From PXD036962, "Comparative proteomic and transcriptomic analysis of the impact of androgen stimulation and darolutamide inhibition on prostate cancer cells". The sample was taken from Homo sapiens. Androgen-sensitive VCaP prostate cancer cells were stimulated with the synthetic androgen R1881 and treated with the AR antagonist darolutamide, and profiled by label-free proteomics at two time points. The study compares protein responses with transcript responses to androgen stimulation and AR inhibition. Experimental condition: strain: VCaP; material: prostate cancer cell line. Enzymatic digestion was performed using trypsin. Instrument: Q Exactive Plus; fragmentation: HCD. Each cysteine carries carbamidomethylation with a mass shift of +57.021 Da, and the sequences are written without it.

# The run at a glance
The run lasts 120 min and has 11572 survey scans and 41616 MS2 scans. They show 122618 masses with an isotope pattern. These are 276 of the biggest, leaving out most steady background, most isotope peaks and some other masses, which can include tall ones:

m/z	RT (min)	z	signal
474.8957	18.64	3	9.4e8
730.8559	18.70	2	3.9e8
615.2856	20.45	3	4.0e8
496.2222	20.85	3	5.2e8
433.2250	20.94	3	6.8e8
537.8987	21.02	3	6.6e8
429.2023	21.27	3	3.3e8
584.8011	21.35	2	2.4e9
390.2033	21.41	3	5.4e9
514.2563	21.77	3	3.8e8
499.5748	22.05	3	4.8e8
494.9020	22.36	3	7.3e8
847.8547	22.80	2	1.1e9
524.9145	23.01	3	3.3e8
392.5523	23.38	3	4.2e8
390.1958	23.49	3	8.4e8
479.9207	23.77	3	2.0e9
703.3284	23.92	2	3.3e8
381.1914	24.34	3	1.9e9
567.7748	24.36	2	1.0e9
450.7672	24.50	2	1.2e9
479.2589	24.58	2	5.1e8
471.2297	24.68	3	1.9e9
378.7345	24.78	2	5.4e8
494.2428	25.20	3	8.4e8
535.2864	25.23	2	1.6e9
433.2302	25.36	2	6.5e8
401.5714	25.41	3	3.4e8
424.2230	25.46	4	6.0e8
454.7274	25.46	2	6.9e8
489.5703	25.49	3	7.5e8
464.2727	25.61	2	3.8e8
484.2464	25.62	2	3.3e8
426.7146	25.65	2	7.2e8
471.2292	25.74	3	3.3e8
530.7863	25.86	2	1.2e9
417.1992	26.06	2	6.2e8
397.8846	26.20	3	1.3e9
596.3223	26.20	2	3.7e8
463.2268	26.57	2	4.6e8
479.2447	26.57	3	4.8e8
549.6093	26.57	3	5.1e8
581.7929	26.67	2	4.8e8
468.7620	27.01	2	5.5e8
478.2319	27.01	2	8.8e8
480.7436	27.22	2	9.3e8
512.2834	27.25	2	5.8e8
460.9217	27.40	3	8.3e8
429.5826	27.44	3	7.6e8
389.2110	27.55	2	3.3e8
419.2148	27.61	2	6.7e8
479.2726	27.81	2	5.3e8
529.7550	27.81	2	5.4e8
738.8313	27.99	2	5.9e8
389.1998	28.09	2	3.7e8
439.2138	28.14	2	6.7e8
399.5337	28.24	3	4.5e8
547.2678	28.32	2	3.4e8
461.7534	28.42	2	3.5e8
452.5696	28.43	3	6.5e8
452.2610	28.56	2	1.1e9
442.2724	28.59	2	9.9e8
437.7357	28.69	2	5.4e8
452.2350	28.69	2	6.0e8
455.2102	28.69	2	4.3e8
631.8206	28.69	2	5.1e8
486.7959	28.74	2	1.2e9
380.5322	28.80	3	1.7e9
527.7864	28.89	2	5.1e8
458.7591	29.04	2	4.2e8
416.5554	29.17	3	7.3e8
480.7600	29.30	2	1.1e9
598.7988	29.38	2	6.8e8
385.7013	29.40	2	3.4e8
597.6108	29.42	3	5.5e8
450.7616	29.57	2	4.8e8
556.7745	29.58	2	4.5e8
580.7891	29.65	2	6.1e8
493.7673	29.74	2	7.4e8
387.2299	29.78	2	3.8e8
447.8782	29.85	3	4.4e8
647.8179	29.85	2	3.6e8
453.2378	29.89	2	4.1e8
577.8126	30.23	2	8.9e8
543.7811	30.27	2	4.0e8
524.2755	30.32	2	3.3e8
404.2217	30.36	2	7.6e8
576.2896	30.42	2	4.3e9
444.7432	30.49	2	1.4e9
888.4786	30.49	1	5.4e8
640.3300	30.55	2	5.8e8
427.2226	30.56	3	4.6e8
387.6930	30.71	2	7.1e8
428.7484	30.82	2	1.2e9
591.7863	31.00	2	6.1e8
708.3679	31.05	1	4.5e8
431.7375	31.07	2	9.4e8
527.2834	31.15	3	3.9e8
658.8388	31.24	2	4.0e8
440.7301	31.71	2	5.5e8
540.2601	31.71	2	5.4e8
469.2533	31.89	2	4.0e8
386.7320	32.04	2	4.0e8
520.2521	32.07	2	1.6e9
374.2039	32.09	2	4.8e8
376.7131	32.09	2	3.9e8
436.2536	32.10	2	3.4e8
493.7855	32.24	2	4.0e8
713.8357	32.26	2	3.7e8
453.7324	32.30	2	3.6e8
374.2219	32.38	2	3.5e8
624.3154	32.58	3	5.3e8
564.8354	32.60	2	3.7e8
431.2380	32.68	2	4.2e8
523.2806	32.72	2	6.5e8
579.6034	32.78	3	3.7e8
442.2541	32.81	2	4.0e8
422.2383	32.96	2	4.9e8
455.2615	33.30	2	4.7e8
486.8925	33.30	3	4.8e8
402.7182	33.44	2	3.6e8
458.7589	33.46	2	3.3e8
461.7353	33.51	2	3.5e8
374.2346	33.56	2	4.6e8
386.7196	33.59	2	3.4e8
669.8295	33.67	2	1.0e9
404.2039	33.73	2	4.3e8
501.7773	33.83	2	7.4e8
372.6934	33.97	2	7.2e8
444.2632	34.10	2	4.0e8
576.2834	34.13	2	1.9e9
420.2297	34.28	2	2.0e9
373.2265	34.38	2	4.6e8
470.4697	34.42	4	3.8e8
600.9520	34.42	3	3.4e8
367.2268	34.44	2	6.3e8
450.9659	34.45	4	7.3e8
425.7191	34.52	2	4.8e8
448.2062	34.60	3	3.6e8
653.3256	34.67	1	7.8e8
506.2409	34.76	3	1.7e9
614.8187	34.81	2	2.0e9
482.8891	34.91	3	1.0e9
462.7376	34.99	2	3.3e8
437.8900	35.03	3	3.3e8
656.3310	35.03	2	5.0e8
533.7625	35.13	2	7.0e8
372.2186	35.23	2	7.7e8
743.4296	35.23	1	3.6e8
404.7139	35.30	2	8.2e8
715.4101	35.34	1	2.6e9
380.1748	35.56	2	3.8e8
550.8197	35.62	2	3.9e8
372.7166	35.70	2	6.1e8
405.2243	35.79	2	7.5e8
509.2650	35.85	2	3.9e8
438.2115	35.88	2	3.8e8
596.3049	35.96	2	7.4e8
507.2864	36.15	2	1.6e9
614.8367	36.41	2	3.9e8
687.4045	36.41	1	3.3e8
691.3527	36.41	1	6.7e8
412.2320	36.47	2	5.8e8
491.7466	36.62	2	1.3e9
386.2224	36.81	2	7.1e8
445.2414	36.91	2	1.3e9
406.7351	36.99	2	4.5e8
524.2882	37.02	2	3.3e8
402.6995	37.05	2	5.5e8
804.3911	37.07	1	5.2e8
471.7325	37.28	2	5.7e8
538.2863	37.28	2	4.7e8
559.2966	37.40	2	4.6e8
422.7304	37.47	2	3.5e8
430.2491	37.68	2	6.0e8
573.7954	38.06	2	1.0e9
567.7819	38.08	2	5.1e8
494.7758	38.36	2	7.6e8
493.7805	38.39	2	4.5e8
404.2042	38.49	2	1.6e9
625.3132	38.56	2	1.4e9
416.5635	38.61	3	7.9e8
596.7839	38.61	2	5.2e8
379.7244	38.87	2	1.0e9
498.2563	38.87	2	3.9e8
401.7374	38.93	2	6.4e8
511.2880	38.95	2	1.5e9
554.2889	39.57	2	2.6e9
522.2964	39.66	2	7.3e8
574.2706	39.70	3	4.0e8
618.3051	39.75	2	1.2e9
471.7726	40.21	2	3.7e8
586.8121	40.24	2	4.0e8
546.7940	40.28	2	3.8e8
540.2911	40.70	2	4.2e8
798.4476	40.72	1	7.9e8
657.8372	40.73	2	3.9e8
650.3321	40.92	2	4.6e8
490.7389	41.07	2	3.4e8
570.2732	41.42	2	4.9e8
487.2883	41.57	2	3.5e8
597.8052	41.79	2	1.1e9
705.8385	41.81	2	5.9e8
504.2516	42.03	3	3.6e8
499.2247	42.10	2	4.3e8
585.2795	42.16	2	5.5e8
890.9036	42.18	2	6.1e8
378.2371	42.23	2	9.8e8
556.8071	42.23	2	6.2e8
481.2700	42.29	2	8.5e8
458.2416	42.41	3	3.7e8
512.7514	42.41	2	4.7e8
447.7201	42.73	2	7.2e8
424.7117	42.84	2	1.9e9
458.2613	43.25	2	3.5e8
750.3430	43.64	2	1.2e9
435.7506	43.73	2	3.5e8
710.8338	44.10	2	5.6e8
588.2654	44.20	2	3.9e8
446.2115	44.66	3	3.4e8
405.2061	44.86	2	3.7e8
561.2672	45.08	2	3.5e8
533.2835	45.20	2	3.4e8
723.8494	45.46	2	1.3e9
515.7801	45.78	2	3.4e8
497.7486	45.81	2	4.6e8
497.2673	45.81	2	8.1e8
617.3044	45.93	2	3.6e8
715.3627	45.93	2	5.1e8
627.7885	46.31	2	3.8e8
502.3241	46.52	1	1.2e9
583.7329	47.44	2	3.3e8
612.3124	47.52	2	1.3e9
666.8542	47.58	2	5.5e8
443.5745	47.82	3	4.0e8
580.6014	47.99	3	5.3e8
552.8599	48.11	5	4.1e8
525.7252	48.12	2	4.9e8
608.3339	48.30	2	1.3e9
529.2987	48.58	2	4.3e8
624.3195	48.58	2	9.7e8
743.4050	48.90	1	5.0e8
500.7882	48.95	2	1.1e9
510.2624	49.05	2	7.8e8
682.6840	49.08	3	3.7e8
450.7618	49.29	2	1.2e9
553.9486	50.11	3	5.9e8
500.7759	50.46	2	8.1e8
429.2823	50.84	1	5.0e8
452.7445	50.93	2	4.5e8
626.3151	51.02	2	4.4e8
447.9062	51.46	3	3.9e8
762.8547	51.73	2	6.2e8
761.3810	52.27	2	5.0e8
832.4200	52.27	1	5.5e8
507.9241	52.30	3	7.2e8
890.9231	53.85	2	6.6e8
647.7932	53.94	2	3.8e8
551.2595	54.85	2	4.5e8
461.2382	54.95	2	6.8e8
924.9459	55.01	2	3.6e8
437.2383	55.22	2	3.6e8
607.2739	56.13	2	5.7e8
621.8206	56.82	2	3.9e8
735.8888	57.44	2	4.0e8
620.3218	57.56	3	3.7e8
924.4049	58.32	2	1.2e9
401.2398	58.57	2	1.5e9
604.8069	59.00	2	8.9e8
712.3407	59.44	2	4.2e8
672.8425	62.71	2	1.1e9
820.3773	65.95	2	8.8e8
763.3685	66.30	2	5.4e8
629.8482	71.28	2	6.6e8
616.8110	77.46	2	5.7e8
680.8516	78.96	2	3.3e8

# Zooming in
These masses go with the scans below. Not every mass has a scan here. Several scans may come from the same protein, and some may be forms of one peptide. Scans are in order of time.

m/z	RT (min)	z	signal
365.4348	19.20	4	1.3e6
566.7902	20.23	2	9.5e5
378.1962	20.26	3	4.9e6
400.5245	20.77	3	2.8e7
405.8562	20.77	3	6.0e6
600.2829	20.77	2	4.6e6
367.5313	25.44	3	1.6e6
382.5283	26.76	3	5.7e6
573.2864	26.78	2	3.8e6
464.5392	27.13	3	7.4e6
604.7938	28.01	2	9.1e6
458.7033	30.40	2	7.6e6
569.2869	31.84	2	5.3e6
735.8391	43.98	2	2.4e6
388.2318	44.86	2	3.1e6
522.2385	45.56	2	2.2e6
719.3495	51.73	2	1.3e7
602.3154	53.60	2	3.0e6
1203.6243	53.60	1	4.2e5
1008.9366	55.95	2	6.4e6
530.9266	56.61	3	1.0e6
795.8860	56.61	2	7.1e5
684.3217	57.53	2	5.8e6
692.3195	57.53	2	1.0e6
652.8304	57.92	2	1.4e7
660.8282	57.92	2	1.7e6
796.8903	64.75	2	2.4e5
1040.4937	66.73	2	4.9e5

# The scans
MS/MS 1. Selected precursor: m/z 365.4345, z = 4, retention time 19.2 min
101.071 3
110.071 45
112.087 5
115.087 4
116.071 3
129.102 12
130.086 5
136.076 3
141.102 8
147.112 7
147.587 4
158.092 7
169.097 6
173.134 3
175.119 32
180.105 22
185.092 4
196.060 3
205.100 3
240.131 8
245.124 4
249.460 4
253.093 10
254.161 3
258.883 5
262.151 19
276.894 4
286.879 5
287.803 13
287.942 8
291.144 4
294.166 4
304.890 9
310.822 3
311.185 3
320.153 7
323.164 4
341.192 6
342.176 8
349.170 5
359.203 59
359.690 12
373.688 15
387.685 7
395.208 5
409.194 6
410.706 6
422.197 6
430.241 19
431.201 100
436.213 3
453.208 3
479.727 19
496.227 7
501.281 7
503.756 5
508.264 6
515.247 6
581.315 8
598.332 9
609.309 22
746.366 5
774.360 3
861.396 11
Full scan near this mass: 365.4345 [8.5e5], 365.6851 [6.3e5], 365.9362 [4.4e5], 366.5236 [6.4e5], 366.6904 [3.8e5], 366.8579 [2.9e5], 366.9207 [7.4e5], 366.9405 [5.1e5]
Top hit: RHDSLHDPAAPSR (high)
Protein: Ankyrin repeat and SAM domain-containing protein 1A (ANKS1A, Q92625)
Fragment annotation:
431.201	b(7) 2+
359.203	y(3)
110.071	imm(H)
175.119	y(1)
609.309	b(5)
180.105	y(3) 2+
262.151	y(2)
430.241	y(4)
479.727	b(8) 2+
373.688	b(6) 2+
287.803	b(7) 3+
861.396	b(7)
253.093	internal HD
598.332	y(6)
141.102	internal PA-CO
581.315	a(5)
342.176	y(3)-NH3
501.281	y(5)
320.153	b(8) 3+
158.092	y(1)-NH3
496.227	b(4)
422.197	b(7)-H2O 2+
169.097	internal PA
409.194	b(3)
515.247	b(9) 2+
341.192	y(3)-H2O
112.087	imm(R-NH3)
746.366	b(6)
185.092	internal PS
294.166	b(2)
245.124	y(2)-NH3
249.460	b(6) 3+
147.587	b(2) 2+
205.100	b(3) 2+
453.208	internal HDSL

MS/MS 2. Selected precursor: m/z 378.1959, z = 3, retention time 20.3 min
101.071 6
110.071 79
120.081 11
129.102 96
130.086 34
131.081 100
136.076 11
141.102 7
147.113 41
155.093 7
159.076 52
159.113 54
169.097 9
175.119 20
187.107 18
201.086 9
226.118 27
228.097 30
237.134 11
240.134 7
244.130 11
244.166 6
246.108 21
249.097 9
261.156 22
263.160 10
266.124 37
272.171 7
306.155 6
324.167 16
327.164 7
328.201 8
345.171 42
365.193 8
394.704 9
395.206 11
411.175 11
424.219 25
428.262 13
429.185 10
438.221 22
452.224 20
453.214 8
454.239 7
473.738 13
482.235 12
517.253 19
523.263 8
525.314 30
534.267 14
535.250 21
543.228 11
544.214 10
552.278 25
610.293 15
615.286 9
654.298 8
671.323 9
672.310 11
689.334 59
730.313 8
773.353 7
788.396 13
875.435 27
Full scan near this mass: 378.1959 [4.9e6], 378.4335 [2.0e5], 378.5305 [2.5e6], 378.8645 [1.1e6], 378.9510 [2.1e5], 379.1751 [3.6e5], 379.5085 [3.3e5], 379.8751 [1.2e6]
Top hit: VSASVHQYNK (high)
Protein: Arylsulfatase K (ARSK, Q6UWY0)
Fragment annotation:
131.081	y(2) 2+
129.102	y(1)-H2O
110.071	imm(H)
689.334	y(5)
159.113	a(2)
159.076	internal SA
345.171	b(4)
147.113	y(1)
266.124	internal HQ
130.086	y(1)-NH3
228.097	internal SAS-H2O
875.435	y(7)
552.278	y(4)
424.219	y(3)
261.156	y(2)
438.221	y(7) 2+
535.250	y(4)-NH3
246.108	internal SAS
452.224	internal SVHQ
517.253	y(9) 2+
187.107	b(2)
324.167	internal SVH
534.267	y(4)-H2O
473.738	y(8) 2+
788.396	y(6)
543.228	internal HQYN
136.076	imm(Y)
395.206	internal ASVH
244.130	y(2)-NH3
237.134	internal VH
672.310	y(5)-NH3
429.185	internal HQY
394.704	y(6) 2+
169.097	b(2)-H2O
365.193	internal VHQ
327.164	b(4)-H2O
240.134	b(3)-H2O
101.071	imm(Q)
306.155	internal SVH-H2O

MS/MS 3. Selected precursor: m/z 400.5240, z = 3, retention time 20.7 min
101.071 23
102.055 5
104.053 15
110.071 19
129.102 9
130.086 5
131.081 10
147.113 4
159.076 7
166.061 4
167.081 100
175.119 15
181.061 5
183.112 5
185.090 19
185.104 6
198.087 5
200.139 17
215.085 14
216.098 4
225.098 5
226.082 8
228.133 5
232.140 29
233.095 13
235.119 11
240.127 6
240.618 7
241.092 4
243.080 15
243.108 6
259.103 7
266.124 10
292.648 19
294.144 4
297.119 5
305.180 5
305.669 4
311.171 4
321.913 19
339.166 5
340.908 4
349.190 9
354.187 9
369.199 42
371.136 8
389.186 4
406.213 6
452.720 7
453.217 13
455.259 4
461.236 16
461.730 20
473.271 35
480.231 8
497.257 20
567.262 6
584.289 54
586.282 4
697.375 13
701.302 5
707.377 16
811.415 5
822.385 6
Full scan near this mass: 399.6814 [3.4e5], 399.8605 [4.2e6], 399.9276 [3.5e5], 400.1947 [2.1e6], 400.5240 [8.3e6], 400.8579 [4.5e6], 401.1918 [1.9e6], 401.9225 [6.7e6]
Top hit: EMQNLSQHGR (high)
Protein: Secretory carrier-associated membrane protein 1 (SCAMP1, O15126)
Fragment annotation:
584.289	y(5)
369.199	y(3)
232.140	y(2)
101.071	imm(Q)
461.730	y(8)-NH3 2+
497.257	y(4)
110.071	imm(H)
292.648	y(5) 2+
200.139	internal NL-CO
461.236	y(8)-H2O 2+
104.053	imm(M)
175.119	y(1)
243.080	b(2)-H2O
697.375	y(6)
233.095	a(2)
266.124	internal QH
349.190	y(6) 2+
371.136	b(3)-H2O
480.231	y(4)-NH3
240.618	y(4)-NH3 2+
406.213	y(7) 2+
185.104	y(3) 2+
243.108	internal QN
567.262	y(5)-NH3
102.055	a(1)
811.415	y(7)
198.087	internal SQ-H2O
228.133	internal NL
216.098	internal SQ

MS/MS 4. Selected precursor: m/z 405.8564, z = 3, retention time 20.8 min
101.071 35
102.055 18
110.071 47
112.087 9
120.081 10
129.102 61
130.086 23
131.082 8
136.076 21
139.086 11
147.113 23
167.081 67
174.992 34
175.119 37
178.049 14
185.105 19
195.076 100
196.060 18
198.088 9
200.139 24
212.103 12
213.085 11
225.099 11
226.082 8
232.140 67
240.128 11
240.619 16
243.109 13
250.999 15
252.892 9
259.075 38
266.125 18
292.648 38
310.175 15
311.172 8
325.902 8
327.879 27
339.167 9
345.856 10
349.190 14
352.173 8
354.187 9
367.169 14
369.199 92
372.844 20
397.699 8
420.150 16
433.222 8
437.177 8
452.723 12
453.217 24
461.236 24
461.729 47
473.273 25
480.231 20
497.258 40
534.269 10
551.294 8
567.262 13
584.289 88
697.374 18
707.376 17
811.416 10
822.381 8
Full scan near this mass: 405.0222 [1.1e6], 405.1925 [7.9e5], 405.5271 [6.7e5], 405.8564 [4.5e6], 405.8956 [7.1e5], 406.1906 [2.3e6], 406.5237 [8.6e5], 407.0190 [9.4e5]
Relative to scan 3, the neutral mass is about 16.00 Da heavier. Shared peaks include scan 3's y(3), y(3) 2+, y(4), y(5), y(5) 2+, y(6), y(6) 2+ and y(7).
Top hit: EM(+15.99)QNLSQHGR (high)
Protein: Secretory carrier-associated membrane protein 1 (SCAMP1, O15126)
Fragment annotation:
369.199	y(3)
584.289	y(5)
232.140	y(2)
110.071	imm(H)
461.729	y(8)-NH3 2+
497.258	y(4)
292.648	y(5) 2+
259.075	b(2)-H2O
175.119	y(1)
101.071	imm(Q)
461.236	y(8)-H2O 2+
480.231	y(4)-NH3
185.105	y(3) 2+
697.374	y(6)
266.125	internal QH
102.055	a(1)
240.619	y(4)-NH3 2+
349.190	y(6) 2+
243.109	internal QN
567.262	y(5)-NH3
213.085	b(2)-CH4SO
811.416	y(7)
112.087	imm(R-NH3)
397.699	y(7)-NH3 2+
352.173	y(3)-NH3

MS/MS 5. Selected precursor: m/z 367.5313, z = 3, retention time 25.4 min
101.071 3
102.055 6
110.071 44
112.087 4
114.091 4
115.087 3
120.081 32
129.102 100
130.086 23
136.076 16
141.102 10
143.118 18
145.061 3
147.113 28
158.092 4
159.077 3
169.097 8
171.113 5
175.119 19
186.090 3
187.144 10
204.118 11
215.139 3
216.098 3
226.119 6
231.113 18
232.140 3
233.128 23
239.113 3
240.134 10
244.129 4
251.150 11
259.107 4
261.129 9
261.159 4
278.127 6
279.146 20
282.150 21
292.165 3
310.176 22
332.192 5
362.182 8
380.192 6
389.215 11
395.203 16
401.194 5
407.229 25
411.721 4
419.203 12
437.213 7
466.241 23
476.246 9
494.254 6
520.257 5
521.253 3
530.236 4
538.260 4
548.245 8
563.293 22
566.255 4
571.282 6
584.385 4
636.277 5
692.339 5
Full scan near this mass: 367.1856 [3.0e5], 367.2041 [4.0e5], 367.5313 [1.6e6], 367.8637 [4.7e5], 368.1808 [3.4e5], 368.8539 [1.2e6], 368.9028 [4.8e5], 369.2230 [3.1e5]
Top hit: IHTGERPYK (low); LHKGEEPYK (low)
Protein: Zinc finger protein 610 (ZNF610, Q8N9Z0) (or a close relative), if the peptide is right
Fragment annotation (first sequence):
129.102	y(1)-H2O
110.071	imm(H)
147.113	y(1)
407.229	y(3)
130.086	y(1)-NH3
310.176	y(2)
136.076	imm(Y)
204.118	y(3) 2+
251.150	b(2)
389.215	y(3)-H2O
494.254	y(8) 2+
102.055	imm(E)
112.087	imm(R-NH3)
538.260	b(5)
292.165	y(2)-H2O

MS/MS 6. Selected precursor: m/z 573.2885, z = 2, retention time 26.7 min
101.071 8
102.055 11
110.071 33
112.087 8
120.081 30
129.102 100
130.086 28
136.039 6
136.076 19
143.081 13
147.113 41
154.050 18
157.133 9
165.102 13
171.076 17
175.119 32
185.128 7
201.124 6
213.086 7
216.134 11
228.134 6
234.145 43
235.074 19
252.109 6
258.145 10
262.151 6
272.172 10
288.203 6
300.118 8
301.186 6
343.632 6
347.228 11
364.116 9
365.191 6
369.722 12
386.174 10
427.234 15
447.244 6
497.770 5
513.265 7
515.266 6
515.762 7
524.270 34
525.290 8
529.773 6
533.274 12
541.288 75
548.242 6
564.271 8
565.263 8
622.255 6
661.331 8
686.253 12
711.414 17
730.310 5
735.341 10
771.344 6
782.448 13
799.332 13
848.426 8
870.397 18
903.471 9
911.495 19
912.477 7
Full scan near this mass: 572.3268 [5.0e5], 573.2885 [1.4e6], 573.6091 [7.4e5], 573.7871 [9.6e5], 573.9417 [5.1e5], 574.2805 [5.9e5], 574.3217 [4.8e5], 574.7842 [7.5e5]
Top hit: SM(+15.99)EAHNILSK (fairly high)
Protein: RNA polymerase II subunit A C-terminal domain phosphatase SSU72 (SSU72, Q9NP77)
Fragment annotation:
129.102	y(1)-H2O
541.288	p-CH4SO 2+
234.145	y(2)
147.113	y(1)
110.071	imm(H)
130.086	y(1)-NH3
911.495	y(8)
235.074	b(2)
171.076	b(2)-CH4SO
711.414	y(6)
799.332	b(7)
782.448	y(7)
686.253	b(6)
102.055	imm(E)
347.228	y(3)
216.134	y(2)-H2O
735.341	b(7)-CH4SO
364.116	b(3)
848.426	b(8)-CH4SO
300.118	b(3)-CH4SO
564.271	p-H2O 2+
771.344	a(7)
622.255	b(6)-CH4SO
365.191	internal HNI
529.773	y(9) 2+
343.632	b(6) 2+
447.244	y(8)-H2O 2+
497.770	y(9)-CH4SO 2+

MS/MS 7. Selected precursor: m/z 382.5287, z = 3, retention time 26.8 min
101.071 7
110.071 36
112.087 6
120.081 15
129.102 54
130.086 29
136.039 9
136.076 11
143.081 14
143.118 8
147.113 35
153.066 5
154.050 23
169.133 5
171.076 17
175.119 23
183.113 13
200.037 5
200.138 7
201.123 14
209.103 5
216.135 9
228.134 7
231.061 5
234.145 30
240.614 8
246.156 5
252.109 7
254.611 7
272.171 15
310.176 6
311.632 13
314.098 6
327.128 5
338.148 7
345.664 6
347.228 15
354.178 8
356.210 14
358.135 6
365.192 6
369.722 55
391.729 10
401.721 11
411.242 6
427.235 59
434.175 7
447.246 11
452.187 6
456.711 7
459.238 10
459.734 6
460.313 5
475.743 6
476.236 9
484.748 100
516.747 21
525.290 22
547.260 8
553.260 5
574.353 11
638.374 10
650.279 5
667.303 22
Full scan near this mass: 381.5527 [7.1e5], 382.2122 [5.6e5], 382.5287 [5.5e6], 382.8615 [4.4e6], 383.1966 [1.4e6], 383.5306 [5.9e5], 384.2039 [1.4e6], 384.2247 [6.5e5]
Same neutral mass as scan 6, at another charge and at about the same time. Recurring here: that scan's y(1), y(2) and y(3).
Top hit: SM(+15.99)EAHNILSK (fairly high)
Protein: RNA polymerase II subunit A C-terminal domain phosphatase SSU72 (SSU72, Q9NP77)
Fragment annotation:
129.102	y(1)-H2O
110.071	imm(H)
147.113	y(1)
234.145	y(2)
130.086	y(1)-NH3
171.076	b(2)-CH4SO
347.228	y(3)
356.210	y(6) 2+
447.246	y(8)-H2O 2+
574.353	y(5)
391.729	y(7) 2+
216.135	y(2)-H2O
338.148	internal EAH
456.711	b(8) 2+
365.192	internal HNI
452.187	internal EAHN
460.313	y(4)

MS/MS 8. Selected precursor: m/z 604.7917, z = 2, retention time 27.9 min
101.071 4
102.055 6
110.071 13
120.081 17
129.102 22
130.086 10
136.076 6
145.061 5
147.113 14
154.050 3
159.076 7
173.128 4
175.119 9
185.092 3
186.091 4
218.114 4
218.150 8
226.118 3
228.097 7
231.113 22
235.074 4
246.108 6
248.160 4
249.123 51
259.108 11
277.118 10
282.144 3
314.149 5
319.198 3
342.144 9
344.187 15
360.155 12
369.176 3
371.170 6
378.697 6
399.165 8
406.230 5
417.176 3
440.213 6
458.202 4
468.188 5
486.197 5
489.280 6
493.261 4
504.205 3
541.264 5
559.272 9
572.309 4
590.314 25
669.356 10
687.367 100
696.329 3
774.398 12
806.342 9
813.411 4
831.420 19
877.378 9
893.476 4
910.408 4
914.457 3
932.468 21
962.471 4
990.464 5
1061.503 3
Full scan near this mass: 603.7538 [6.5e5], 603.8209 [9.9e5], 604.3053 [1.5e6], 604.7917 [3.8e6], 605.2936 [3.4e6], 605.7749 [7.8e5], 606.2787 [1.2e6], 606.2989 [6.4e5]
Top hit: EFTGSPPSSATK (high)
Protein: TBC1 domain family member 5 (TBC1D5, Q92609)
Fragment annotation:
687.367	y(7)
249.123	a(2)
590.314	y(6)
129.102	y(1)-H2O
932.468	y(10)
831.420	y(9)
120.081	imm(F)
344.187	y(7) 2+
147.113	y(1)
774.398	y(8)
360.155	b(3)-H2O
259.108	b(2)-H2O
277.118	b(2)
669.356	y(7)-H2O
130.086	y(1)-NH3
159.076	internal TG
228.097	internal TGS-H2O
102.055	a(1)
246.108	internal TGS
440.213	internal PPSSA
378.697	y(8)-H2O 2+
406.230	y(4)
541.264	internal PPSSAT
145.061	internal GS
248.160	y(2)
813.411	y(9)-H2O
493.261	y(5)
572.309	y(6)-H2O
504.205	b(5)-H2O
185.092	internal SP
282.144	internal SPP
417.176	b(4)-H2O
319.198	y(3)
914.457	y(10)-H2O
369.176	internal SPPS
Likely co-fragmented peptide: NRQEYDALAK [z=2] - y(2) 218.150, b(6) 806.342, b(7) 877.378, b(8) 990.464, b(9) 1061.503

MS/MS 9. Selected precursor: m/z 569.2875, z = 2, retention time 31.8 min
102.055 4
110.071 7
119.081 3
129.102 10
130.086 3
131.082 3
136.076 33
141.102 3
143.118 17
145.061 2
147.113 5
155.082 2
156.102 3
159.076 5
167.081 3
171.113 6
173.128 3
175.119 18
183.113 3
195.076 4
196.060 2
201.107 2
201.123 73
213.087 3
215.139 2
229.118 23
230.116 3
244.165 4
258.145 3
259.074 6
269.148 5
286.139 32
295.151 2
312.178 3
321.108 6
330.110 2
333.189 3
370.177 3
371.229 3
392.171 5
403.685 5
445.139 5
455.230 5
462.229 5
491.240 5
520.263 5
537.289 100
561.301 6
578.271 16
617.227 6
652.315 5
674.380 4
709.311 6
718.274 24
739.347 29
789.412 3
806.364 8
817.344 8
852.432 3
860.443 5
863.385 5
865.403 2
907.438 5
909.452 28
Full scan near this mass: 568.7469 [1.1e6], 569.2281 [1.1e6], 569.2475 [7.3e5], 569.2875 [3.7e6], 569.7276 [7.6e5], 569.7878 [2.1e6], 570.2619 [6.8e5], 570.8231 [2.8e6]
Top hit: DIGISDPQHR (high)
Protein: Ankyrin repeat and SAM domain-containing protein 1A (ANKS1A, Q92625)
Fragment annotation:
537.289	y(4)
201.123	a(2)
286.139	b(3)
739.347	y(6)
909.452	y(8)
229.118	b(2)
175.119	y(1)
143.118	internal IG-CO
110.071	imm(H)
171.113	internal IG
455.230	y(8) 2+
652.315	y(5)
520.263	y(4)-NH3
371.229	internal IGIS
852.432	y(7)
370.177	y(6) 2+
312.178	y(2)
258.145	a(3)
213.087	internal DP
295.151	y(2)-NH3

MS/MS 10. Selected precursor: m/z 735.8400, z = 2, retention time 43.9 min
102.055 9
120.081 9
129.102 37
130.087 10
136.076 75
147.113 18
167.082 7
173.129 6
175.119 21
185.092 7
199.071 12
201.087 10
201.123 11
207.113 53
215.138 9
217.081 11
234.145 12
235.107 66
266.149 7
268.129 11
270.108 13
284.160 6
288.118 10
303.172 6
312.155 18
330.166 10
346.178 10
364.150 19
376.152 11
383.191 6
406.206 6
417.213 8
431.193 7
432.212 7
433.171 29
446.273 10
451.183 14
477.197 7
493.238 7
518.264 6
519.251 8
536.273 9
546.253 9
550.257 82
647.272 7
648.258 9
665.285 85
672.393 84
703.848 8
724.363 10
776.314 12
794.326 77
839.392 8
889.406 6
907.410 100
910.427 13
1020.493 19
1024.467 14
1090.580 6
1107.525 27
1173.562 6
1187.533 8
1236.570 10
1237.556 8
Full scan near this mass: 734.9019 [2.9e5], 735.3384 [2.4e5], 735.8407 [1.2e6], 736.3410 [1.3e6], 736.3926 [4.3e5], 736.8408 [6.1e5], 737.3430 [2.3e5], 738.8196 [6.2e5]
Top hit: YAESILEN(+0.98)GSSSGR (high)
Protein: Probable E3 ubiquitin-protein ligase HECTD4 (HECTD4, Q9Y4D8)
Fragment annotation:
907.410	y(9)
665.285	y(7)
550.257	y(6)
794.326	y(8)
136.076	imm(Y)
235.107	b(2)
207.113	a(2)
433.171	b(4)-H2O
1107.525	y(11)
175.119	y(1)
1020.493	y(10)
364.150	b(3)
312.155	internal ESI-H2O
451.183	b(4)
270.108	internal AES-H2O
199.071	internal ES-H2O
776.314	y(8)-H2O
217.081	internal ES
201.123	internal SI
330.166	internal ESI
1236.570	y(12)
288.118	internal AES
201.087	internal AE
648.258	y(7)-NH3
102.055	imm(E)
546.253	b(5)-H2O
493.238	y(5)
647.272	y(7)-H2O
889.406	y(9)-H2O
173.129	internal SI-CO
406.206	y(4)

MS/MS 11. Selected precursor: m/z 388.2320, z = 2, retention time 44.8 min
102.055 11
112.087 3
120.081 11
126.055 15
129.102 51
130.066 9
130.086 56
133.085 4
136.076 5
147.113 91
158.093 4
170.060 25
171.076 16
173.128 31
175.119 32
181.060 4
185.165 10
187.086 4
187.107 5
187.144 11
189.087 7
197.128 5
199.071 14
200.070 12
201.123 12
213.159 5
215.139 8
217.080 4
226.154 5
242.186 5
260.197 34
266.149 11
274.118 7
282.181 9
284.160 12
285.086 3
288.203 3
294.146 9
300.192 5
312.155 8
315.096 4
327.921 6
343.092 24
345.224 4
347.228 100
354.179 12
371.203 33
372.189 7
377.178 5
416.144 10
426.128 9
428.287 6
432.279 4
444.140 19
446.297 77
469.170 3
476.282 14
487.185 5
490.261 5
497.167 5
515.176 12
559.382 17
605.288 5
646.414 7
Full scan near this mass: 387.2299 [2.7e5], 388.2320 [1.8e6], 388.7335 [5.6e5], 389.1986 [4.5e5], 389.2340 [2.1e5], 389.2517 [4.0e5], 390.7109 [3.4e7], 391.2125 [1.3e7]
Top hit: ESIVSLK (high)
Protein: Exocyst complex component 3 (EXOC3, O60645)
Fragment annotation:
347.228	y(3)
147.113	y(1)
446.297	y(4)
130.086	y(1)-NH3
129.102	y(1)-H2O
260.197	y(2)
173.128	internal SI-CO
559.382	y(5)
199.071	b(2)-H2O
201.123	internal SI
102.055	a(1)
185.165	internal IV-CO
282.181	internal SIV-H2O
312.155	b(3)-H2O
215.139	y(4)-NH3 2+
646.414	y(6)
189.087	a(2)
428.287	y(4)-H2O
187.107	internal VS
242.186	y(2)-H2O
300.192	internal SIV
213.159	internal IV
217.080	b(2)

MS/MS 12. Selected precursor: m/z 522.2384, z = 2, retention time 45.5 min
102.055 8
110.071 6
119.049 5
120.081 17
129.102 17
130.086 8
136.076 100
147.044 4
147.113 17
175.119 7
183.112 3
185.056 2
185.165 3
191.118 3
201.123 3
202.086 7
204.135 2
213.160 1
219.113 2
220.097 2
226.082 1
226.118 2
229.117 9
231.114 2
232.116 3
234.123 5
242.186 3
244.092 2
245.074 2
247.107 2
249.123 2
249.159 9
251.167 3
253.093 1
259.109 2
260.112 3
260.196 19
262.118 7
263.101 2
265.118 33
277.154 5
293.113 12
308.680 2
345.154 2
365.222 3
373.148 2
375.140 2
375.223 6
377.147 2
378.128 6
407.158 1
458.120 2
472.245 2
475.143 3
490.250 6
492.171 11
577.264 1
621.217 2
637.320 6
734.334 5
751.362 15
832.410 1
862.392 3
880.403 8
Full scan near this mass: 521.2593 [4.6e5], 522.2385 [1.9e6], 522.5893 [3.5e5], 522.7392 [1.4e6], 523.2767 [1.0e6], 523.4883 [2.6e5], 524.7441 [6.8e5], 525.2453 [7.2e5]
Top hit: YENFDDIK (high)
Protein: Phosphatidylinositol 3-kinase catalytic subunit type 3 (PIK3C3, Q8NEB9)
Fragment annotation:
136.076	imm(Y)
265.118	a(2)
260.196	y(2)
129.102	y(1)-H2O
120.081	imm(F)
147.113	y(1)
751.362	y(6)
293.113	b(2)
492.171	internal NFDD
229.117	internal DI
102.055	imm(E)
130.086	y(1)-NH3
880.403	y(7)
262.118	internal NF
378.128	internal FDD
637.320	y(5)
375.223	y(3)
490.250	y(4)
234.123	internal NF-CO
734.334	y(6)-NH3
201.123	internal DI-CO
862.392	y(7)-H2O
242.186	y(2)-H2O
263.101	internal FD
244.092	internal EN
377.147	internal NFD
226.082	internal EN-H2O
407.158	b(3)

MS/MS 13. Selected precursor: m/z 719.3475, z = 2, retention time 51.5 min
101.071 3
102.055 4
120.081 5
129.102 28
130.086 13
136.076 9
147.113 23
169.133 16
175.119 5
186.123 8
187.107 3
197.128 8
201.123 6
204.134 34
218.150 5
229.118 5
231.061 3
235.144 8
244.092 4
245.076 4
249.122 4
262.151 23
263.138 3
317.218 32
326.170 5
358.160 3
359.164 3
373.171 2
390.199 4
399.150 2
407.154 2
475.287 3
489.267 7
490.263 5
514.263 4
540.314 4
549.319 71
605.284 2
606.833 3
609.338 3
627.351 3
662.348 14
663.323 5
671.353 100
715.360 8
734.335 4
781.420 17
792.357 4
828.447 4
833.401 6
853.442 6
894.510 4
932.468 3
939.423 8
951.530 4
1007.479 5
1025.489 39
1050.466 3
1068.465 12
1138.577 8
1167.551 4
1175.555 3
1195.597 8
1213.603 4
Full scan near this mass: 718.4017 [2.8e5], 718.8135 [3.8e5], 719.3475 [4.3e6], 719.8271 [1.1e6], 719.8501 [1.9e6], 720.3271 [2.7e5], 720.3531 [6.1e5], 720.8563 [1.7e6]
Top hit: VYDQVVEDLN(+0.98)SR (fairly high)
Protein: RNA polymerase II subunit A C-terminal domain phosphatase SSU72 (SSU72, Q9NP77)
Fragment annotation:
262.151	y(2)
136.076	imm(Y)
235.144	a(2)
833.401	b(7)
490.263	y(4)
175.119	y(1)
102.055	imm(E)
734.335	y(6)
101.071	imm(Q)
359.164	y(3)-H2O
932.468	y(8)
1175.555	y(10)
263.138	b(2)
605.284	b(5)

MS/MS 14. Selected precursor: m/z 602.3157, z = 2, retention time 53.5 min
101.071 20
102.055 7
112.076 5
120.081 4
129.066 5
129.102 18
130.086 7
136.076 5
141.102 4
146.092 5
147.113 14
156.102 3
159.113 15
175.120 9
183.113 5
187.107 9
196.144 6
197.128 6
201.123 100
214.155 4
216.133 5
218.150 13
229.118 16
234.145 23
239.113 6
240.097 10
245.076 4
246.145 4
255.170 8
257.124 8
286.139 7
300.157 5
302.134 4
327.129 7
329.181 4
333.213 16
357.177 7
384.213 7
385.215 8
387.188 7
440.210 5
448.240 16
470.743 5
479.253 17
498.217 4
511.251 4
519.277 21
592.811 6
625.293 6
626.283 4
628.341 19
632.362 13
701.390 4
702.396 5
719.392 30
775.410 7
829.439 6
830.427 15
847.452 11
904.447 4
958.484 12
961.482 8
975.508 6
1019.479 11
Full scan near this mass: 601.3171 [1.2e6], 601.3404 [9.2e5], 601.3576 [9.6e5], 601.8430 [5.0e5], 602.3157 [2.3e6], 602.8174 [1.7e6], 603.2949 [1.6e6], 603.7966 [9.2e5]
Top hit: DIQQSLADVSK (high)
Protein: Exocyst complex component 3 (EXOC3, O60645)
Fragment annotation:
201.123	a(2)
719.392	y(7)
234.145	y(2)
519.277	y(5)
101.071	imm(Q)
129.102	y(1)-H2O
479.253	y(9)-H2O 2+
229.118	b(2)
333.213	y(3)
448.240	y(4)
830.427	y(8)-NH3
159.113	internal VS-CO
147.113	y(1)
632.362	y(6)
958.484	y(9)-NH3
847.452	y(8)
187.107	internal VS
257.124	internal QQ
387.188	internal SLAD
130.086	y(1)-NH3
357.177	b(3)
286.139	internal ADV
829.439	y(8)-H2O
975.508	y(9)
300.157	internal LAD
216.133	y(2)-H2O
329.181	a(3)
302.134	internal DVS

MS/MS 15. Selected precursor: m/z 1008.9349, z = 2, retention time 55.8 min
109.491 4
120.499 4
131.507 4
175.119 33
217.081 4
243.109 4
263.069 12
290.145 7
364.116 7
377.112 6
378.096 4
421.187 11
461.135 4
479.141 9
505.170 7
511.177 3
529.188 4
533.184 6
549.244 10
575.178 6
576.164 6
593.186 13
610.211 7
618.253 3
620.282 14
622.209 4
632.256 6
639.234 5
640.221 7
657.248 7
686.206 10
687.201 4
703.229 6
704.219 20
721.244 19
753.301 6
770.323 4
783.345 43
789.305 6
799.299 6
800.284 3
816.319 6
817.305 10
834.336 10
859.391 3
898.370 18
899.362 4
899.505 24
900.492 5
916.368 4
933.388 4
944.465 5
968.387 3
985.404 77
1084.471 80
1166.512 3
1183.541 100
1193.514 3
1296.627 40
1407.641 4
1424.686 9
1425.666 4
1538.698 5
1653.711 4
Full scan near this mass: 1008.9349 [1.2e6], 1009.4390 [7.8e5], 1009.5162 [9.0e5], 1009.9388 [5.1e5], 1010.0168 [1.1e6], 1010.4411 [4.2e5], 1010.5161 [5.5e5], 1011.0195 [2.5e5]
Top hit: TDM(+15.99)DNQIVVSDYAQMDR (high)
Protein: T-complex protein 1 subunit delta (CCT4, P50991)
Fragment annotation:
1183.541	y(10)
1084.471	y(9)
985.404	y(8)
783.345	y(6)
1296.627	y(11)
175.119	y(1)
704.219	b(6)-NH3
721.244	b(6)
898.370	y(7)
620.282	y(5)
593.186	b(5)
263.069	internal DM(+15.99)
421.187	y(3)
817.305	b(7)-NH3
834.336	b(7)
549.244	y(4)
479.141	b(4)
1424.686	y(12)
505.170	internal M(+15.99)DNQ
290.145	y(2)
657.248	b(6)-CH4SO
364.116	b(3)
576.164	b(5)-NH3
703.229	b(6)-H2O
575.178	b(5)-H2O
816.319	b(7)-H2O
377.112	internal M(+15.99)DN
529.188	b(5)-CH4SO
916.368	b(8)-NH3
243.109	internal NQ
461.135	b(4)-H2O
378.096	internal DM(+15.99)D
217.081	b(2)
933.388	b(8)
1166.512	y(10)-NH3

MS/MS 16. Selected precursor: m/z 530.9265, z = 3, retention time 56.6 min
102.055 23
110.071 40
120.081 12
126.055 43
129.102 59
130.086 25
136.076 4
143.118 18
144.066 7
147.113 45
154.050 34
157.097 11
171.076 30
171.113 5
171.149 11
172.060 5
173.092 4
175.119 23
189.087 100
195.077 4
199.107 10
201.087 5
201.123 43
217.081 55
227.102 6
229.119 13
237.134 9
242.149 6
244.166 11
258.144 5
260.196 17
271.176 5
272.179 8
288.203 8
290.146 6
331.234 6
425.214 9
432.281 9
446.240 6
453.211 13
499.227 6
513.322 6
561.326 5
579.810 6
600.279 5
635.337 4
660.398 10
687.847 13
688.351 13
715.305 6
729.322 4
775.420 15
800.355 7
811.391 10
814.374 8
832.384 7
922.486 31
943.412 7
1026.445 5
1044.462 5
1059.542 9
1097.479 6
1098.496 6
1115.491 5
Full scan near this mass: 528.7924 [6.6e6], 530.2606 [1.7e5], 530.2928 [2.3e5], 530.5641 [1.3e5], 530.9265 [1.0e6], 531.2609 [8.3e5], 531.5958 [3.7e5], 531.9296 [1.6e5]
Top hit: SESEVHFDVETAIK (high)
Protein: Vacuolar protein sorting-associated protein 11 homolog (VPS11, Q9H270)
Fragment annotation:
189.087	a(2)
129.102	y(1)-H2O
217.081	b(2)
147.113	y(1)
201.123	internal EV-CO
110.071	imm(H)
922.486	y(8)
130.086	y(1)-NH3
102.055	imm(E)
260.196	y(2)
775.420	y(7)
229.119	internal EV
688.351	y(12) 2+ iso1
687.847	y(12) 2+
453.211	internal SEVH
120.081	imm(F)
660.398	y(6)
432.281	y(4)
1059.542	y(9)
237.134	internal VH
499.227	internal VHFD
331.234	y(3)
579.810	y(10) 2+
561.326	y(5)
173.092	internal TA

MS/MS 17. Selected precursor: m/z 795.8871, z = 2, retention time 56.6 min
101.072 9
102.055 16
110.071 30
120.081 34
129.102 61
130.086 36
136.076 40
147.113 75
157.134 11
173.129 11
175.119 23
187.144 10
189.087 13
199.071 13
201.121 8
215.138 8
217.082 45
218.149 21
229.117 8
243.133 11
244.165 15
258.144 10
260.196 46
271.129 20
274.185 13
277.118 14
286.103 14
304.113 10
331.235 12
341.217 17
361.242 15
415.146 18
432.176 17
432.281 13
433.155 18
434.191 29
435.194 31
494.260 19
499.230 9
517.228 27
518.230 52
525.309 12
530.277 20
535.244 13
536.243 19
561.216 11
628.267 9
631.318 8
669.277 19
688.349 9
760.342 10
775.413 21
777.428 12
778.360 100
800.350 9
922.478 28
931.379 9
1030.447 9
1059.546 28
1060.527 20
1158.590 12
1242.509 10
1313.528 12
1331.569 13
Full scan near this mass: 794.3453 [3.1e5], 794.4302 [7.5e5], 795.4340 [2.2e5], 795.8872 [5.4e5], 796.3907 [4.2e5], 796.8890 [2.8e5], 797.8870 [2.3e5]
The same neutral mass as scan 16, in a different charge state and at about the same time. Shared peaks include scan 16's b(2), y(1), y(2), y(3), y(4), y(7), y(8) and y(9).
Top hit: SESEVHFDVETAIK (high)
Protein: Vacuolar protein sorting-associated protein 11 homolog (VPS11, Q9H270)
Fragment annotation:
147.113	y(1)
129.102	y(1)-H2O
260.196	y(2)
217.082	b(2)
130.086	y(1)-NH3
120.081	imm(F)
110.071	imm(H)
922.478	y(8)
1059.546	y(9)
775.413	y(7)
530.277	y(9) 2+
669.277	b(6)
415.146	b(4)-H2O
433.155	b(4)
102.055	imm(E)
286.103	b(3)-H2O
199.071	b(2)-H2O
189.087	a(2)
432.281	y(4)
1331.569	b(12)
331.235	y(3)
304.113	b(3)
931.379	b(8)
499.230	internal VHFD
1030.447	b(9)
229.117	internal EV
201.121	internal EV-CO

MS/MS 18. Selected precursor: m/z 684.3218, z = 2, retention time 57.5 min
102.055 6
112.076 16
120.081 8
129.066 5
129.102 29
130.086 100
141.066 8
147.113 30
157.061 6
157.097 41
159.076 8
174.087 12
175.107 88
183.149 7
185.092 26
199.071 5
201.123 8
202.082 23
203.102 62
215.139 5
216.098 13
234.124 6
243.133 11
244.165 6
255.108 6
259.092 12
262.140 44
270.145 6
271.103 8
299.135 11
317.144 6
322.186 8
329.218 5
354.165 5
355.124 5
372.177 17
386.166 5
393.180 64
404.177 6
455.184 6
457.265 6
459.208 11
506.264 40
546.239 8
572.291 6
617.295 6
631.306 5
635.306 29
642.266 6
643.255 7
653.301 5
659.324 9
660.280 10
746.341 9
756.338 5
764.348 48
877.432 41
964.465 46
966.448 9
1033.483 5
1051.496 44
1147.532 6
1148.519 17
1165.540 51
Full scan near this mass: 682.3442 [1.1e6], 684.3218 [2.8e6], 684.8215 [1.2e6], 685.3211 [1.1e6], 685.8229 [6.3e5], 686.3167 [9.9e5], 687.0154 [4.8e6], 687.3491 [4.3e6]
Top hit: TTNSSLEEIMDK (high)
Protein: Intermembrane lipid transfer protein VPS13C (VPS13C, Q709C8)
Fragment annotation:
130.086	y(1)-NH3
175.107	a(2)
393.180	y(3)
203.102	b(2)
1165.540	y(10)
764.348	y(6)
964.465	y(8)
262.140	y(2)
1051.496	y(9)
877.432	y(7)
506.264	y(4)
147.113	y(1)
129.102	y(1)-H2O
635.306	y(5)
185.092	b(2)-H2O
202.082	internal NS
372.177	internal LEE
1148.519	y(10)-NH3
216.098	internal TN
259.092	internal EE
174.087	internal NS-CO
459.208	internal SLEE
243.133	internal LE
299.135	b(3)-H2O
746.341	y(6)-H2O
201.123	internal SL
102.055	imm(E)
404.177	b(4)
617.295	y(5)-H2O
1147.532	y(10)-H2O
317.144	b(3)
354.165	internal LEE-H2O
386.166	b(4)-H2O
215.139	internal LE-CO
1033.483	y(9)-H2O

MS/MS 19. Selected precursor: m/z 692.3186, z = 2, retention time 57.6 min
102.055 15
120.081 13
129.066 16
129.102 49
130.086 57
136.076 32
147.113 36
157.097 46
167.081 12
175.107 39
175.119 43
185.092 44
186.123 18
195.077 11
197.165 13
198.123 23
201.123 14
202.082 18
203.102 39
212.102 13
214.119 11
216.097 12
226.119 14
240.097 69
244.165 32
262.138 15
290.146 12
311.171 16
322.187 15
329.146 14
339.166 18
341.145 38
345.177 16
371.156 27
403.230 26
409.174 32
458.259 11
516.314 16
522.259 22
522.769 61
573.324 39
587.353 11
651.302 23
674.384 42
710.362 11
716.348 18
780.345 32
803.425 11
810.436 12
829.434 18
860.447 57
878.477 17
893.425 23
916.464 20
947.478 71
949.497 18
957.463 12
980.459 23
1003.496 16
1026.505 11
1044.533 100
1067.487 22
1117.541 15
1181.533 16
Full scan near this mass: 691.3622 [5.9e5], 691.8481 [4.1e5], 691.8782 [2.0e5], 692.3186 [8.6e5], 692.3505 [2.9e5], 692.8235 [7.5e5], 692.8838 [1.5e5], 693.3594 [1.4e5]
Against scan 18, this peptide measures about 15.99 Da heavier. Shared peaks include that scan's b(2), y(1) and y(2). Moved by the same mass: scan 18's y(3) to 409.174, y(4) to 522.259, y(5) to 651.302, y(6) to 780.345, y(7) to 893.425.
Top hit: TTNSSLEEIM(+15.99)DK (high)
Protein: Intermembrane lipid transfer protein VPS13C (VPS13C, Q709C8)
Fragment annotation:
130.086	y(1)-NH3
129.102	y(1)-H2O
185.092	b(2)-H2O
203.102	b(2)
175.107	a(2)
147.113	y(1)
409.174	y(3)
780.345	y(6)
651.302	y(5)
893.425	y(7)
980.459	y(8)
522.259	y(4)
1067.487	y(9)
916.464	y(8)-CH4SO
716.348	y(6)-CH4SO
829.434	y(7)-CH4SO
345.177	y(3)-CH4SO
1003.496	y(9)-CH4SO
1181.533	y(10)
102.055	imm(E)
1117.541	y(10)-CH4SO
262.138	y(2)
458.259	y(4)-CH4SO

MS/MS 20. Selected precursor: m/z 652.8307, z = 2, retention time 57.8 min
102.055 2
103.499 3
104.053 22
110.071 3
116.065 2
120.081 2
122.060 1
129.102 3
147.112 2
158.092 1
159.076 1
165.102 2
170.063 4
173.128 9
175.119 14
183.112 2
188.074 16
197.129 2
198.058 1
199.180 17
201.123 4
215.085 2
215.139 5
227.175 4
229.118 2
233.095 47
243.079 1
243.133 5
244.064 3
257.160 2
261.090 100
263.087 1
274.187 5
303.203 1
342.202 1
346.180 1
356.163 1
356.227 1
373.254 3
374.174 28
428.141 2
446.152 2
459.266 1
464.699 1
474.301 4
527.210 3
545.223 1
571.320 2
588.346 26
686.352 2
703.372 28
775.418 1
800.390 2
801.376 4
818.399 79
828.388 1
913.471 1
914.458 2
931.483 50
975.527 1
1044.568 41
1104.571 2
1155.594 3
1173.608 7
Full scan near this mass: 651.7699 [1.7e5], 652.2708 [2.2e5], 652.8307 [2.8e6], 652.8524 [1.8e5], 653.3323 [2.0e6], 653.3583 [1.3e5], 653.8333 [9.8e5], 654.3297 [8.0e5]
Top hit: MELIDDNTVVR (high)
Protein: Epithelial splicing regulatory protein 1 (ESRP1, Q6NXG1)
Fragment annotation:
261.090	b(2)
818.399	y(7)
931.483	y(8)
233.095	a(2)
1044.568	y(9)
374.174	b(3)
703.372	y(6)
588.346	y(5)
104.053	imm(M)
199.180	internal LI-CO
175.119	y(1)
173.128	internal TV-CO
1173.608	y(10)
215.139	internal EL-CO
243.133	internal EL
274.187	y(2)
201.123	internal TV
801.376	y(7)-NH3
474.301	y(4)
227.175	internal LI
373.254	y(3)
1155.594	y(10)-H2O
800.390	y(7)-H2O
102.055	imm(E)
183.112	internal TV-H2O
257.160	y(2)-NH3
571.320	y(5)-NH3
914.458	y(8)-NH3
446.152	internal DDNT
229.118	internal ID
686.352	y(6)-NH3
356.227	y(3)-NH3
342.202	internal LID
356.163	b(3)-H2O
243.079	b(2)-H2O
346.180	a(3)
913.471	y(8)-H2O
158.092	y(1)-NH3

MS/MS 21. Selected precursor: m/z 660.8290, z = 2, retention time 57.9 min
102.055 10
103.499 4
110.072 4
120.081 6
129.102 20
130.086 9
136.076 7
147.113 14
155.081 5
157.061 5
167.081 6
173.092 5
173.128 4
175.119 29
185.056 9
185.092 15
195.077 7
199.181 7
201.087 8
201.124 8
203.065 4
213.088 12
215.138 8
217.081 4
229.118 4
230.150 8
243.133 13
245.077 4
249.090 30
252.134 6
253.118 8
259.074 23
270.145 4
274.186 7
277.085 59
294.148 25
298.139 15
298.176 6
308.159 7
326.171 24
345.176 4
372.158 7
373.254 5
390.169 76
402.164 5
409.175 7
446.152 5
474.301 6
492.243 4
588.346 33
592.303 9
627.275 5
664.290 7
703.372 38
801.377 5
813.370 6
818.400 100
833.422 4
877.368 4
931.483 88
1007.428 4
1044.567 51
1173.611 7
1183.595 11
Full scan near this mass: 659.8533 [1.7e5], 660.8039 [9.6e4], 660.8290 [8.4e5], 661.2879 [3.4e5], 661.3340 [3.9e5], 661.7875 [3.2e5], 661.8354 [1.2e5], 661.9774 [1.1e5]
Relative to scan 20, the neutral mass is about 16.00 Da heavier. Shared peaks include that scan's y(3), y(4), y(5), y(6), y(7), y(8), y(9) and y(10). Shifted by that mass: that scan's b(2) to 277.085, b(3) to 390.169.
Top hit: M(+15.99)ELIDDNTVVR (high)
Protein: Epithelial splicing regulatory protein 1 (ESRP1, Q6NXG1)
Fragment annotation:
818.400	y(7)
931.483	y(8)
390.169	b(3)
277.085	b(2)
1044.567	y(9)
703.372	y(6)
588.346	y(5)
249.090	a(2)
175.119	y(1)
326.171	b(3)-CH4SO
259.074	b(2)-H2O
243.133	internal EL
213.088	b(2)-CH4SO
102.055	imm(E)
215.138	internal EL-CO
201.124	internal TV
372.158	b(3)-H2O
274.186	y(2)
1173.611	y(10)
474.301	y(4)
801.377	y(7)-NH3
373.254	y(3)
446.152	internal DDNT
229.118	internal ID
173.128	internal TV-CO

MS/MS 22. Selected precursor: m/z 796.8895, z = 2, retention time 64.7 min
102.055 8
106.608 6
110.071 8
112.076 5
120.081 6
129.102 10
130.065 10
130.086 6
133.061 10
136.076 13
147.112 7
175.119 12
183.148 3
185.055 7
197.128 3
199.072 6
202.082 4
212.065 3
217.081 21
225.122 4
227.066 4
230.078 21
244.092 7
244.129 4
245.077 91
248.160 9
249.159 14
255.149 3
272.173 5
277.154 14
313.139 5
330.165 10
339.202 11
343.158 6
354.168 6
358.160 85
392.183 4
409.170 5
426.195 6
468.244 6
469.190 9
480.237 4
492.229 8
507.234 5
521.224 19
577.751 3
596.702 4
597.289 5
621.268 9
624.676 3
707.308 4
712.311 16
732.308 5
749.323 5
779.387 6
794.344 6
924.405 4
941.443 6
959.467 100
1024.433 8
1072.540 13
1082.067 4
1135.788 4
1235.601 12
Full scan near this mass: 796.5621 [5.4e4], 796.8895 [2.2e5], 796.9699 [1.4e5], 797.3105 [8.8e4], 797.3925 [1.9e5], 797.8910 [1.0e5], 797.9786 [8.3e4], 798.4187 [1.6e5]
Top hit: DEIYIPLQEEDTK (high)
Protein: Probable E3 ubiquitin-protein ligase HECTD4 (HECTD4, Q9Y4D8)
Fragment annotation:
959.467	y(8)
245.077	b(2)
358.160	b(3)
217.081	a(2)
521.224	b(4)
712.311	internal PLQEED
277.154	internal IY
249.159	internal IY-CO
136.076	imm(Y)
339.202	internal PLQ
330.165	a(3)
129.102	y(1)-H2O
248.160	y(2)
621.268	y(5)
492.229	y(4)
102.055	imm(E)
147.112	y(1)
468.244	internal PLQE
130.086	y(1)-NH3
732.308	y(6)-NH3
749.323	y(6)
597.289	internal PLQEE
480.237	y(8) 2+
227.066	b(2)-H2O

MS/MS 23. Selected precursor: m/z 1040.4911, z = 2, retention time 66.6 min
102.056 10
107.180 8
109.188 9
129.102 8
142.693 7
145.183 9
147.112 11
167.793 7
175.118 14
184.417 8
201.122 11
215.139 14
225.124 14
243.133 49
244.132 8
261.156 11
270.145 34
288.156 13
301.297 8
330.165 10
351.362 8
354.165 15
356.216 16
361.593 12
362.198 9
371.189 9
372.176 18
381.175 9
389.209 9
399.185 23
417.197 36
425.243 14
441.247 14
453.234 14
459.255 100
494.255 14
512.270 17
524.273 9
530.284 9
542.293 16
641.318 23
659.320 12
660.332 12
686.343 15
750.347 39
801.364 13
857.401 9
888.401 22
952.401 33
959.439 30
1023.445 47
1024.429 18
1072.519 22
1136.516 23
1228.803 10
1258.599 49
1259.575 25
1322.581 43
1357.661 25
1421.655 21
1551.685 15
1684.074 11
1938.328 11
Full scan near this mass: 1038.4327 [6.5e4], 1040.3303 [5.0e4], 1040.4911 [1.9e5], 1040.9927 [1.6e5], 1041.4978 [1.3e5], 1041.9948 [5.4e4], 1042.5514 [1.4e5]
Top hit: SSLELEVGEIASDGSM(+15.99)PTNK (high)
Protein: Intermembrane lipid transfer protein VPS13C (VPS13C, Q709C8)
Fragment annotation:
459.255	y(4)
243.133	internal LE
1023.445	y(10)
1322.581	y(13)
750.347	y(7)
417.197	b(4)
270.145	b(3)-H2O
952.401	y(9)
959.439	y(10)-CH4SO
1357.661	y(14)-CH4SO
1136.516	y(11)
399.185	b(4)-H2O
641.318	b(6)-H2O
1072.519	y(11)-CH4SO
888.401	y(17)-NH3 2+
1421.655	y(14)
372.176	internal ELE
512.270	b(5)-H2O
356.216	internal LEL
542.293	y(5)-CH4SO
686.343	y(7)-CH4SO
354.165	internal ELE-H2O
215.139	internal LE-CO
225.124	internal LE-H2O
441.247	y(4)-H2O
288.156	b(3)
659.320	b(6)
201.122	internal SL
147.112	y(1)
261.156	y(2)
102.056	imm(E)
330.165	internal SLE
530.284	b(5)
371.189	internal GEIA
362.198	y(3)
244.132	y(2)-NH3
129.102	y(1)-H2O

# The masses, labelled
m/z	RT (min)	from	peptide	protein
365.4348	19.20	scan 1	RHDSLHDPAAPSR	ANKS1A
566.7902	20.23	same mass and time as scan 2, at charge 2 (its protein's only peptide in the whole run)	VSASVHQYNK	ARSK (rests on one peptide)
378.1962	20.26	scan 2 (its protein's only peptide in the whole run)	VSASVHQYNK	ARSK (rests on one peptide)
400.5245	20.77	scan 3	EMQNLSQHGR	SCAMP1
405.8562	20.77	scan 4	EM(+15.99)QNLSQHGR	SCAMP1
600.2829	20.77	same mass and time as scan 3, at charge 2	EMQNLSQHGR	SCAMP1
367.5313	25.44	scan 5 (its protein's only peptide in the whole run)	IHTGERPYK (only a guess)	ZNF610 (or a close relative), if the peptide is right (rests on one peptide)
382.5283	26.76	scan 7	SM(+15.99)EAHNILSK	SSU72
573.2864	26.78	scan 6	SM(+15.99)EAHNILSK	SSU72
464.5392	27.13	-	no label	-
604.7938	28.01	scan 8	EFTGSPPSSATK	TBC1D5
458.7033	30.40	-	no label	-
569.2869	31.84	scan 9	DIGISDPQHR	ANKS1A
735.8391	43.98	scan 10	YAESILEN(+0.98)GSSSGR	HECTD4
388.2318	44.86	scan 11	ESIVSLK	EXOC3
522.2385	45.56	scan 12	YENFDDIK	PIK3C3
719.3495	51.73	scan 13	VYDQVVEDLN(+0.98)SR	SSU72
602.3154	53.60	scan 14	DIQQSLADVSK	EXOC3
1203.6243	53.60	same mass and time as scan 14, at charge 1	DIQQSLADVSK	EXOC3
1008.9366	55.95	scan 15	TDM(+15.99)DNQIVVSDYAQMDR	CCT4
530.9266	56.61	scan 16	SESEVHFDVETAIK	VPS11
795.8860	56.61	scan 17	SESEVHFDVETAIK	VPS11
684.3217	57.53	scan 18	TTNSSLEEIMDK	VPS13C
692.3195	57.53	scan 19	TTNSSLEEIM(+15.99)DK	VPS13C
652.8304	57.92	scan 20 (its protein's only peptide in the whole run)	MELIDDNTVVR	ESRP1 (rests on one peptide)
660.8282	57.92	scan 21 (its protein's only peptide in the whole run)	M(+15.99)ELIDDNTVVR	ESRP1 (rests on one peptide)
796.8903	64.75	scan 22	DEIYIPLQEEDTK	HECTD4
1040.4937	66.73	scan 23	SSLELEVGEIASDGSM(+15.99)PTNK	VPS13C

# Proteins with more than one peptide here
- Scans 1 and 9: 2 peptides of Ankyrin repeat and SAM domain-containing protein 1A (ANKS1A, Q92625). These scans cover residues 740-749 and 884-896 of its 1134 residues.
- Scans 6, 7 and 13: 2 peptides of RNA polymerase II subunit A C-terminal domain phosphatase SSU72 (SSU72, Q9NP77). These scans cover residues 19-28 and 115-126 of its 194 residues.
- Scans 10 and 22: 2 peptides of Probable E3 ubiquitin-protein ligase HECTD4 (HECTD4, Q9Y4D8). These scans cover residues 1705-1718 and 3008-3020 of its 3996 residues.
- Scans 11 and 14: 2 peptides of Exocyst complex component 3 (EXOC3, O60645). These scans cover residues 74-84 and 502-508 of its 745 residues.
- Scans 18, 19 and 23: 2 peptides of Intermembrane lipid transfer protein VPS13C (VPS13C, Q709C8). These scans cover residues 733-744 and 2878-2897 of its 3753 residues.